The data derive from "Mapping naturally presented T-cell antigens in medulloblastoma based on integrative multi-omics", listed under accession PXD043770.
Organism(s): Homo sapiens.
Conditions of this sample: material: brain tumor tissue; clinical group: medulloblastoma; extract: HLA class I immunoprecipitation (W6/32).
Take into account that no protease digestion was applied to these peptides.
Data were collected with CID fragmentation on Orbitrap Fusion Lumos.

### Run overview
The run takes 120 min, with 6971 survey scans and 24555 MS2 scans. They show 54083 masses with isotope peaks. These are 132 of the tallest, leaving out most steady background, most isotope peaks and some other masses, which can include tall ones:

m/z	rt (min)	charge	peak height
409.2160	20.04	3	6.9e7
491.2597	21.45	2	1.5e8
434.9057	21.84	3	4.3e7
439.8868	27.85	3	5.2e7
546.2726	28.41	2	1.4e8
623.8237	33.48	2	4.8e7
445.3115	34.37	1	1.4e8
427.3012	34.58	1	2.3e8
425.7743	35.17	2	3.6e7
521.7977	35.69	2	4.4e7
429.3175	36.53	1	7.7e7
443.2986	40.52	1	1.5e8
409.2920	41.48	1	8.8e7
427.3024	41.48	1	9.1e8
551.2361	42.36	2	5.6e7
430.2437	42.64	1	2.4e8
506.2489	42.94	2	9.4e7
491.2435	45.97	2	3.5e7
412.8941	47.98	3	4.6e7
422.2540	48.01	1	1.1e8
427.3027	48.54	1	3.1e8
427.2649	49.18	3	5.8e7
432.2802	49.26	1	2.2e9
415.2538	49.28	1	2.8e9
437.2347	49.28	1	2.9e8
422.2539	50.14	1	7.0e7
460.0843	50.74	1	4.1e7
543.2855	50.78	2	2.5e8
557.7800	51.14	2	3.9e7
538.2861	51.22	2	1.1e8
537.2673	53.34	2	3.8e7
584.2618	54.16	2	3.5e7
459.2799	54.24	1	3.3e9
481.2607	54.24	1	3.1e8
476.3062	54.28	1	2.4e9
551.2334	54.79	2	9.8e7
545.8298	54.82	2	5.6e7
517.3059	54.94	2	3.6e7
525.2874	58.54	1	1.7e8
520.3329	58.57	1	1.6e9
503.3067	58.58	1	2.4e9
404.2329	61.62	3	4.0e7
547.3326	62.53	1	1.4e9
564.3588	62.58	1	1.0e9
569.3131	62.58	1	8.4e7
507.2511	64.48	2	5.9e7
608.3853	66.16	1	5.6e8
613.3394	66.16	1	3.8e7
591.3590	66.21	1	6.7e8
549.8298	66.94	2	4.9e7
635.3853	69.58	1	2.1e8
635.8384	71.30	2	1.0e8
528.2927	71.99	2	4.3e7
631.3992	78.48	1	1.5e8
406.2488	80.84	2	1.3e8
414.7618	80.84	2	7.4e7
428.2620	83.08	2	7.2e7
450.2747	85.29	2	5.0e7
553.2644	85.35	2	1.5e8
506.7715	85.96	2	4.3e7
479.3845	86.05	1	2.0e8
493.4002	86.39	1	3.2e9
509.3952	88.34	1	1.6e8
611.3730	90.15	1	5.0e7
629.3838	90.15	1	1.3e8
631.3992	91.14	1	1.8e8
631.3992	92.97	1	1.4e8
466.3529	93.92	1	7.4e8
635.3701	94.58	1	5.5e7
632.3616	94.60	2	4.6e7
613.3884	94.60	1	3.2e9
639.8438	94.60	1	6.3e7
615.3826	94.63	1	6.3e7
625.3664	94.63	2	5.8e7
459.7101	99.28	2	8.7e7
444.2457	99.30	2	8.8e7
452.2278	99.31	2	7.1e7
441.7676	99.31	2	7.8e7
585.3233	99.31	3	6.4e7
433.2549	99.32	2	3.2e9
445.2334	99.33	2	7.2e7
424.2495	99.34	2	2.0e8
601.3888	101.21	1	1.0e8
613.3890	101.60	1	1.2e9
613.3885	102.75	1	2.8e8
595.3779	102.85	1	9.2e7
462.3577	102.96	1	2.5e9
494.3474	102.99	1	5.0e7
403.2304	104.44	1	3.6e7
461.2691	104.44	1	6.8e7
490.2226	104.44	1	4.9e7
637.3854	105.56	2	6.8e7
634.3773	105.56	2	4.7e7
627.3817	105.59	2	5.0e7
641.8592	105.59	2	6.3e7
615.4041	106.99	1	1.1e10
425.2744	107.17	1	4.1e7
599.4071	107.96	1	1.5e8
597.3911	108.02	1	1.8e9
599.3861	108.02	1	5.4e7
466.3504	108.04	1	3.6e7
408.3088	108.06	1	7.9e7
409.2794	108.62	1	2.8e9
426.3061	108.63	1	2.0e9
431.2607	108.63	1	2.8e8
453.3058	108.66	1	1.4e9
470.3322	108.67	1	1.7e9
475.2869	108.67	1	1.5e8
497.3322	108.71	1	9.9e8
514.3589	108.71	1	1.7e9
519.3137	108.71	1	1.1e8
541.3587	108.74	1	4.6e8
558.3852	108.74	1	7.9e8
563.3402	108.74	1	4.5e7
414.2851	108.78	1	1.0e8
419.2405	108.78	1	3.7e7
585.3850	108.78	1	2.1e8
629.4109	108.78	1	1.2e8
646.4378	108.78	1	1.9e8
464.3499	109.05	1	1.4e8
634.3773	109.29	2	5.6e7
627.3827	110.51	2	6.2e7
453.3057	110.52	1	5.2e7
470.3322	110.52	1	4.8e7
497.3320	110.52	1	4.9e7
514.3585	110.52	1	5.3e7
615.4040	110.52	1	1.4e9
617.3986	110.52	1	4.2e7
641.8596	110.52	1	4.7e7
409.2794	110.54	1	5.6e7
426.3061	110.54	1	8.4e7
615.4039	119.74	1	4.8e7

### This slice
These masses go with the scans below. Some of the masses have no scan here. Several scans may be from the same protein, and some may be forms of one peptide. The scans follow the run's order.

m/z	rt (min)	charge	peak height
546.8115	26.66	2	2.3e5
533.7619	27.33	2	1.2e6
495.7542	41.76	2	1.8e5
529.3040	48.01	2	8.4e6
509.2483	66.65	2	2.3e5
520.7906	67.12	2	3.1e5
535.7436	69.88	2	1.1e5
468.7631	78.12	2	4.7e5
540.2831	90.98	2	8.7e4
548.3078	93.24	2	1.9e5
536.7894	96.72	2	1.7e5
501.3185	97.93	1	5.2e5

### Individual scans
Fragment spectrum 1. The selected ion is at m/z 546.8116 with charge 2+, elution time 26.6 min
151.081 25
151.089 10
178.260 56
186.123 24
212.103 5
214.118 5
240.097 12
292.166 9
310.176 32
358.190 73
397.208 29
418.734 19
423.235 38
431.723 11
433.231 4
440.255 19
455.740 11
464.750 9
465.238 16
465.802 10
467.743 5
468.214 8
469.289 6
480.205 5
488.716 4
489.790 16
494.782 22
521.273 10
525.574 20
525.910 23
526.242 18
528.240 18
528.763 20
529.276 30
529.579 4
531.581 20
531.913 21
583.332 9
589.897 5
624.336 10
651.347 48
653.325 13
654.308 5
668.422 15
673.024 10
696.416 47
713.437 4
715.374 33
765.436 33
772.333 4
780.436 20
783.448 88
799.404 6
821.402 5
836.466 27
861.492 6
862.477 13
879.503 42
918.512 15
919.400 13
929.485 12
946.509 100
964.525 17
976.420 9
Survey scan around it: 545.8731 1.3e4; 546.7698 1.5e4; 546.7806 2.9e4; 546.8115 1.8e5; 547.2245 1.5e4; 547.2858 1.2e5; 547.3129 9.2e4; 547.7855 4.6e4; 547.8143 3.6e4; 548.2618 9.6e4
Identified fragments: y2 +YK at 310.176, y3 +S at 397.208, y5 +NI at 624.336, y6 +R at 780.436, y7 +V at 879.503, y7 2+ at 440.255, y8 2+ +V at 489.790, b2 +NV at 214.118, b4 +VR at 469.289, b5 +N at 583.332, b5 2+ at 292.166, b6 +I at 696.416, b7 +S at 783.448, b8 +Y at 946.509, y7-H2O at 861.492, y7-NH3 at 862.477, b7-H2O at 765.436, b8-NH3 at 929.485, b8-H2O 2+ at 464.750, a2 at 186.123, a6 at 668.422, a8 at 918.512
Potential peptides:
1. NVVRNISYK | 99%
Source protein: Proteasome subunit beta type-9 (PSMB9, P28065)

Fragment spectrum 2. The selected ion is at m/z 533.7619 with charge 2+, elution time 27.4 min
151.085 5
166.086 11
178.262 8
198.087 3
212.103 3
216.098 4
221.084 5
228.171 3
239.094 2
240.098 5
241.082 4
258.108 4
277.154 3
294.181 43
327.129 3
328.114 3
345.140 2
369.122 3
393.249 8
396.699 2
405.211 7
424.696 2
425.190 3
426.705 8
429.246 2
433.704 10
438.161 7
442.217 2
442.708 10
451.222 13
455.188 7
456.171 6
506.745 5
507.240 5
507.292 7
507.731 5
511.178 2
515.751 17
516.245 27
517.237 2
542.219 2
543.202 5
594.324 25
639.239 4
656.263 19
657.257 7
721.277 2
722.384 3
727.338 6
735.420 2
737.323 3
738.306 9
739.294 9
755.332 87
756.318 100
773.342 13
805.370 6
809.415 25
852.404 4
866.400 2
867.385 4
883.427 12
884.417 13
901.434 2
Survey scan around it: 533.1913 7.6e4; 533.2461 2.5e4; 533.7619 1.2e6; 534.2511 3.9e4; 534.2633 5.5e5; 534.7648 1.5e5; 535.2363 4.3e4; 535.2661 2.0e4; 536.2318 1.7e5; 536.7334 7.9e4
Identified fragments: y1 +F at 166.086, y2 +K at 294.181, y3 +V at 393.249, y4 +N at 507.292, y5 +S at 594.324, y6 +Q at 722.384, y7 +S at 809.415, y7 2+ at 405.211, b2 +QE at 258.108, b3 +S at 345.140, b7 at 773.342, b8 +K at 901.434, b8 2+ at 451.222, y2-NH3 at 277.154, y7-NH3 2+ at 396.699, b2-H2O at 240.098, b2-NH3 at 241.082, b3-H2O at 327.129, b3-NH3 at 328.114, b4-H2O at 455.188, b4-NH3 at 456.171, b5-H2O at 542.219, b5-NH3 at 543.202, b6-H2O at 656.263, b7-H2O at 755.332, b7-NH3 at 756.318, b8-H2O at 883.427, b8-NH3 at 884.417, b8-H2O 2+ at 442.217, b8-NH3 2+ at 442.708, int. SQ-H2O at 198.087, int. SQ at 216.098, int. VK at 228.171, int. SNVK at 429.246
Potential peptides:
1. QESQSNVKF | 99%
Source protein: Tensin-2 (TNS2, Q63HR2)

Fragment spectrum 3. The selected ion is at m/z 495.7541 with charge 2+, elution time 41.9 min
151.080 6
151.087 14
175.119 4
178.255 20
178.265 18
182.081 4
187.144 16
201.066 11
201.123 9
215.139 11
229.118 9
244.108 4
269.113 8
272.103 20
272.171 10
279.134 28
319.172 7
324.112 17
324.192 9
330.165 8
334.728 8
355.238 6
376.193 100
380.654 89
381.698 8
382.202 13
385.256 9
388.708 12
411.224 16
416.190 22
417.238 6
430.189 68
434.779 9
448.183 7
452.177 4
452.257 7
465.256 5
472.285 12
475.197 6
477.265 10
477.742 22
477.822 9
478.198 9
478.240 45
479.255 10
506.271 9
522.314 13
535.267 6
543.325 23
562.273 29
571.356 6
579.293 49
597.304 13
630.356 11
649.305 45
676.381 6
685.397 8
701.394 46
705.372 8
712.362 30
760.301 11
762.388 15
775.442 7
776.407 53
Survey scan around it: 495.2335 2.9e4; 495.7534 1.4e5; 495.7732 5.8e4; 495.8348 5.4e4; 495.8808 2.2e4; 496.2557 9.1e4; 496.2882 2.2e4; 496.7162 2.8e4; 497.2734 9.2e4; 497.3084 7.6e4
Identified fragments: y1 +R at 175.119, y3 +SG at 319.172, y4 +G at 376.193, y5 +W at 562.273, y6 +S at 649.305, y7 +I at 762.388, y7 2+ at 381.698, b2 +EV at 229.118, b3-H2O at 324.192, b4-H2O at 411.224, b5-H2O at 597.304, a2 at 201.123
Potential peptides:
1. EVISWGSGR | 99%
Source protein: Ataxin-2 (ATXN2, Q99700)

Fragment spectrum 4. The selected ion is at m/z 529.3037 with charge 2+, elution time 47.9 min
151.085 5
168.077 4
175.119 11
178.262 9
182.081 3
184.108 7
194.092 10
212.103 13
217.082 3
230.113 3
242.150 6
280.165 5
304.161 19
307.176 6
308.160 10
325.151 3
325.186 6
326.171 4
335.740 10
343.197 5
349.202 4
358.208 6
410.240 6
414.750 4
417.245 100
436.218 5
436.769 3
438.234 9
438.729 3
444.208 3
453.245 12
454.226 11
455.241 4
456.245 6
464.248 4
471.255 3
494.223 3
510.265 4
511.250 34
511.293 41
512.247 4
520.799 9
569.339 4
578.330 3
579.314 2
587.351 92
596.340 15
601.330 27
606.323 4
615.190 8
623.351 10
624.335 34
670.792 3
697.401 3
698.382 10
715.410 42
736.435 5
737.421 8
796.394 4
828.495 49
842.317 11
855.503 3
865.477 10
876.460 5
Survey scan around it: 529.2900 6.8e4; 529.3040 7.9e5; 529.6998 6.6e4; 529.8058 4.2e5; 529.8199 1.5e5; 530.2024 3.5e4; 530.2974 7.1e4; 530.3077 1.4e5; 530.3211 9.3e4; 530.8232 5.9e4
Identified fragments: y1 +R at 175.119, y2 +E at 304.161, y3 +L at 417.245, y5 +GI at 587.351, y6 +Q at 715.410, y6 2+ at 358.208, y7 +I at 828.495, y7 2+ at 414.750, b2 +QT at 230.113, b3 +I at 343.197, b4 +Q at 471.255, y5-H2O at 569.339, y6-H2O at 697.401, y6-NH3 at 698.382, y6-H2O 2+ at 349.202, b2-H2O at 212.103, b3-H2O at 325.186, b3-NH3 at 326.171, b4-H2O at 453.245, b4-NH3 at 454.226, b5-H2O at 510.265, b5-NH3 at 511.250, b6-H2O at 623.351, b6-NH3 at 624.335, b7-H2O at 736.435, b7-NH3 at 737.421, b8-H2O at 865.477, int. IQ at 242.150
Potential peptides:
1. QTIQGILER | 99%
Source protein: Nucleoprotein TPR (TPR, P12270)

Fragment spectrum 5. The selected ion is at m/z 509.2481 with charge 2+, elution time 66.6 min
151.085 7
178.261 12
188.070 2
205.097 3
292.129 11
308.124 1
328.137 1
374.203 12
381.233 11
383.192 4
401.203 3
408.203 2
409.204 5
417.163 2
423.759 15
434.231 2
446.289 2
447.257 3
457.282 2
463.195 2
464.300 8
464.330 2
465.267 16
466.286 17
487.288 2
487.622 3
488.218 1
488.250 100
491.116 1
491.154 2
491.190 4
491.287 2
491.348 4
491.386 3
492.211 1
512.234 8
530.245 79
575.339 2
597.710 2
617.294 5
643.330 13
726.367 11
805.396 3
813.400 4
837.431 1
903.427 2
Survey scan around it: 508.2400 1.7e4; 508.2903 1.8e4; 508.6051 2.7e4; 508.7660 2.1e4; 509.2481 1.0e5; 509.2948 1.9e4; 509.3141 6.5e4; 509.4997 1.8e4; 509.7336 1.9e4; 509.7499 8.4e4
Identified fragments: y1 +W at 205.097, y2 +S at 292.129, y4 +PV at 488.250, y5 +E at 617.294, b4 at 401.203, b5 +E at 530.245, b7 +PV at 726.367, b8 +S at 813.400, b4-H2O at 383.192, b5-H2O at 512.234
Potential peptides:
1. AESLEPVSW | 99%
Source protein: Tensin-2 (TNS2, Q63HR2)

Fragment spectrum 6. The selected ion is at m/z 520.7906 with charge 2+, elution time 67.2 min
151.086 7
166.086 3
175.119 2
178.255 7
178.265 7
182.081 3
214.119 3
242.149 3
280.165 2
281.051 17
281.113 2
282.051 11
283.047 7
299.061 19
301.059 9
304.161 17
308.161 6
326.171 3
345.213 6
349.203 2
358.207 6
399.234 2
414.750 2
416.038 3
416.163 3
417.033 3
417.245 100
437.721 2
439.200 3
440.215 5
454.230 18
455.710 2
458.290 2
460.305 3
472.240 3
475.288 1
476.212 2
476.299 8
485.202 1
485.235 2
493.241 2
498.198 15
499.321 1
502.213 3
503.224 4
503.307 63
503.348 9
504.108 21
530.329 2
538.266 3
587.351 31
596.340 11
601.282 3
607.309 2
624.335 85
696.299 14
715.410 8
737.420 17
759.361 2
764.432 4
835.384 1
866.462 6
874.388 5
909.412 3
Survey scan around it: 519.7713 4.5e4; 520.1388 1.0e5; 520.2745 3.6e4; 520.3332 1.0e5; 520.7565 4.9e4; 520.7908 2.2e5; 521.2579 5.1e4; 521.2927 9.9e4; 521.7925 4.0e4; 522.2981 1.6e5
Against scan 4, this peptide measures about 17.03 Da lighter. Shared peaks include that scan's y1, y2, y3, y5, y6, y6 2+ and y7 2+. Shifted by that mass: scan 4's b3 to 326.171, b4 to 454.230.
Identified fragments: y1 +R at 175.119, y2 +E at 304.161, y3 +L at 417.245, y4 +I at 530.329, y5 +G at 587.351, y6 +Q at 715.410, y6 2+ at 358.207, y7 2+ +I at 414.750, b3 +(pyro)-QTI at 326.171, b4 +Q at 454.230, b6 +GI at 624.335, b7 +L at 737.420, b8 +E at 866.462, y3-H2O at 399.234, y6-H2O 2+ at 349.203, b3-H2O at 308.161, b5-H2O at 493.241, b6-NH3 at 607.309, a6 at 596.340, int. IQ at 242.149
Potential peptides:
1. (pyro)-QTIQGILER | 99%
Source protein: Nucleoprotein TPR (TPR, P12270)

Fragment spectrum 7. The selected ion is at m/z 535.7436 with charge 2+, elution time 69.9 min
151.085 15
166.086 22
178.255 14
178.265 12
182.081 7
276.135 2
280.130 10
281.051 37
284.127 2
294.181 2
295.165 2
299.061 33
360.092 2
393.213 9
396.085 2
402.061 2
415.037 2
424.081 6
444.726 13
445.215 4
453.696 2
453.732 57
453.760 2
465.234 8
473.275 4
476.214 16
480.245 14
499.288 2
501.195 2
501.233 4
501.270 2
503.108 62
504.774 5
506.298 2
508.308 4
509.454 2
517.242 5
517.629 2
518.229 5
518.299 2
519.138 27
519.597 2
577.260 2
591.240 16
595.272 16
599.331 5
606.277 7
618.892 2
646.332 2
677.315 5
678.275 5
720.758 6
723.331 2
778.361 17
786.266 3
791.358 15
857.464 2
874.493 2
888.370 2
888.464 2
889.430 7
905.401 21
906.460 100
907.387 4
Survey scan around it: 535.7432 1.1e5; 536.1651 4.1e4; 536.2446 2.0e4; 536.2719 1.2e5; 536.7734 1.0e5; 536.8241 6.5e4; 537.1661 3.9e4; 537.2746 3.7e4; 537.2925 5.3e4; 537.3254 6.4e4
Identified fragments: y1 +F at 166.086, y2 +N at 280.130, y3 +L at 393.213, y4 +S at 480.245, y5 +D at 595.272, y6 +Q at 723.331, b4 at 476.214, b5 +D at 591.240, b6 +S at 678.275, b7 +L at 791.358, b8 +N at 905.401, y5-H2O at 577.260, b8-NH3 at 888.370
Potential peptides:
1. AEFQDSLNF | 99%
Source protein: Protein FAM53C (FAM53C, Q9NYF3)

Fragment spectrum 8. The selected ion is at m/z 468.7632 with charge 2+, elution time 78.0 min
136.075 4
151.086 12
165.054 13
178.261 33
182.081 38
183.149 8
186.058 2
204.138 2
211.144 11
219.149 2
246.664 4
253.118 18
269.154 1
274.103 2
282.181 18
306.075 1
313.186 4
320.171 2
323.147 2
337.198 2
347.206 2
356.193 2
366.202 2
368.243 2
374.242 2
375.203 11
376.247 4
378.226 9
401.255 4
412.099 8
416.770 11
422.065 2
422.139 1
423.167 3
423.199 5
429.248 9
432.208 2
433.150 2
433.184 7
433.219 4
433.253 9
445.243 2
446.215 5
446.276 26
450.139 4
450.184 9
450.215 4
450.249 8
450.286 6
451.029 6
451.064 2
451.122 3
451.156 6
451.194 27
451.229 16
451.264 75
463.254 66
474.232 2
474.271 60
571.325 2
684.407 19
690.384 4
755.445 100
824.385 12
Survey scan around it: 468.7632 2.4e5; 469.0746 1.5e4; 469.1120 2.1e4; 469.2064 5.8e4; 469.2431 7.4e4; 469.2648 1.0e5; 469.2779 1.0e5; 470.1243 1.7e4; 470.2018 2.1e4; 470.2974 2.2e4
Identified fragments: y1 +Y at 182.081, y2 +A at 253.118, y3 +L at 366.202, y4 +P at 463.254, y7 +GGL at 690.384, b5 at 474.271, b6 +P at 571.325, b7 +L at 684.407, b8 +A at 755.445, y4-H2O at 445.243, a2 at 219.149, a5 at 446.276, int. LP-CO at 183.149, int. LP at 211.144, int. PLA at 282.181, immonium Y at 136.075
Potential peptides:
1. FVGGLPLAY | 99%
Source protein: Endosomal/lysosomal proton channel TMEM175 (TMEM175, Q9BSA9)

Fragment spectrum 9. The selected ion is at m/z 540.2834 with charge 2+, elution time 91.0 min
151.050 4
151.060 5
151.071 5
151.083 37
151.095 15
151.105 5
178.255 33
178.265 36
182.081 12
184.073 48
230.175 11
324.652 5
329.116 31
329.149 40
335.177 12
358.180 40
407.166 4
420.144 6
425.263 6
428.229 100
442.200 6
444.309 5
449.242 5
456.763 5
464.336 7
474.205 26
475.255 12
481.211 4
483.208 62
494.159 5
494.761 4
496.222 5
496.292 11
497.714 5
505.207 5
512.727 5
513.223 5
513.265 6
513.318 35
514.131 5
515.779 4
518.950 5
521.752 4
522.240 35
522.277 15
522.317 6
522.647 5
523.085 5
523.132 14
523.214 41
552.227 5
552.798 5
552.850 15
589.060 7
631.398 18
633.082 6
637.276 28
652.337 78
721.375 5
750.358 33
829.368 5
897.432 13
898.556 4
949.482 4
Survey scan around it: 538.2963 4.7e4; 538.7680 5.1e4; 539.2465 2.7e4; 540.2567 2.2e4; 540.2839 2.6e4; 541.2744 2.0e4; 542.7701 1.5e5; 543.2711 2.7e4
Identified fragments: y1 +Y at 182.081, y2 +M(ox) at 329.116, y3 +L at 442.200, y5 +IP at 652.337, b4 at 428.229, y4-CH4SO at 475.255, int. PLM(ox) at 358.180
Potential peptides:
1. GWAIIPLM(ox)Y | 98%
Source protein: Phospholipid-transporting ATPase ABCA3 (ABCA3, Q99758)

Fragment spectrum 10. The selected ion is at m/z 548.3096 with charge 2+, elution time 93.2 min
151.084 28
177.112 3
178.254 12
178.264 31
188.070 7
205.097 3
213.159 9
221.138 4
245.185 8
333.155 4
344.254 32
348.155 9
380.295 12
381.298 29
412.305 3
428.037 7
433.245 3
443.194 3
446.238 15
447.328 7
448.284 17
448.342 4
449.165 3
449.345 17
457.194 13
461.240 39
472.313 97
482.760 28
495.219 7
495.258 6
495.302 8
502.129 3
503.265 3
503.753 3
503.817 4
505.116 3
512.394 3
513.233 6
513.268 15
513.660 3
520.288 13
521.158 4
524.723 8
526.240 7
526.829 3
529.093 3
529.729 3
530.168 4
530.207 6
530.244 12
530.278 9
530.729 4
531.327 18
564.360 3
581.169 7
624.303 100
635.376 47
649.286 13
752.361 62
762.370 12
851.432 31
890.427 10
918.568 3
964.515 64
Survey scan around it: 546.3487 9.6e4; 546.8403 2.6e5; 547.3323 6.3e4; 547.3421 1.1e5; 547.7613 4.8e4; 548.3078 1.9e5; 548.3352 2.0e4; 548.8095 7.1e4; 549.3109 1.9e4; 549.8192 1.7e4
Identified fragments: y2 +LI at 245.185, y3 +V at 344.254, y4 +Q at 472.313, y5 +Y at 635.376, b3 +AEF at 348.155, b4 +L at 461.240, b5 +Y at 624.303, b6 +Q at 752.361, b7 +V at 851.432, b8 +L at 964.515, a4 at 433.245, int. VL at 213.159
Potential peptides:
1. AEFLYQVLI | 99%
Source protein: Signal recognition particle receptor subunit beta (SRPRB, Q9Y5M8)

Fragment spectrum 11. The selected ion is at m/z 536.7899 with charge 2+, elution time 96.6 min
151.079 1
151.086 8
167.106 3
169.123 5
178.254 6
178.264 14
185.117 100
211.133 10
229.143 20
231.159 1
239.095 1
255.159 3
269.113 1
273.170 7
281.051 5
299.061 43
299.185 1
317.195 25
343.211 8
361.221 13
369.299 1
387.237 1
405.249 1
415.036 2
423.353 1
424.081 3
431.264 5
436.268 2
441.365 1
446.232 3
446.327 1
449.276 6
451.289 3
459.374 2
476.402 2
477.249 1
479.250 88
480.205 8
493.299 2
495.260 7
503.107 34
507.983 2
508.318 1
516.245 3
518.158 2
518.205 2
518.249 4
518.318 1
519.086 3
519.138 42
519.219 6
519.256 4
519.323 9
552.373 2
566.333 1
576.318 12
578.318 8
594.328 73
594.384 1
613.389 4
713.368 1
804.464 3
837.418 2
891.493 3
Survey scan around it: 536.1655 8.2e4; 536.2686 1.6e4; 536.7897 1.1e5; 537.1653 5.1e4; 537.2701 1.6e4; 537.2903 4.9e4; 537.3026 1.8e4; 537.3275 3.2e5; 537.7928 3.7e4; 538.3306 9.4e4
Identified fragments: y2 +SY at 269.113, y4 +PL at 479.250, y5 +V at 578.318, b4 at 495.260, b5 +V at 594.328, b7 +PL at 804.464, b8 +S at 891.493, b4-H2O at 477.249, b5-H2O at 576.318, a5 at 566.333
Potential peptides:
1. SLFFVPLSY | 98%
Source protein: Endosomal/lysosomal proton channel TMEM175 (TMEM175, Q9BSA9)

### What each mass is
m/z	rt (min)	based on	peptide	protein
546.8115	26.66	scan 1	NVVRNISYK	PSMB9
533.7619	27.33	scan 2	QESQSNVKF	TNS2
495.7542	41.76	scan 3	EVISWGSGR	ATXN2
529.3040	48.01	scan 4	QTIQGILER	TPR
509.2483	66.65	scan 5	AESLEPVSW	TNS2
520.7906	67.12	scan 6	(pyro)-QTIQGILER	TPR
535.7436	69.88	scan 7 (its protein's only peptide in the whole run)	AEFQDSLNF	FAM53C (rests on one peptide)
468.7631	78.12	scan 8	FVGGLPLAY	TMEM175
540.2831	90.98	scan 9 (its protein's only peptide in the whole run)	GWAIIPLM(ox)Y	ABCA3 (rests on one peptide)
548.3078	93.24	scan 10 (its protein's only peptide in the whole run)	AEFLYQVLI	SRPRB (rests on one peptide)
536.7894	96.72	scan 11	SLFFVPLSY	TMEM175
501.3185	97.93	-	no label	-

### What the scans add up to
- Scans 2 and 5: 2 peptides of Tensin-2 (TNS2, Q63HR2). These scans cover residues 872-880 and 1124-1132 of its 1409 residues.
- Scans 8 and 11: 2 peptides of Endosomal/lysosomal proton channel TMEM175 (TMEM175, Q9BSA9). These scans cover residues 203-211 and 351-359 of its 504 residues.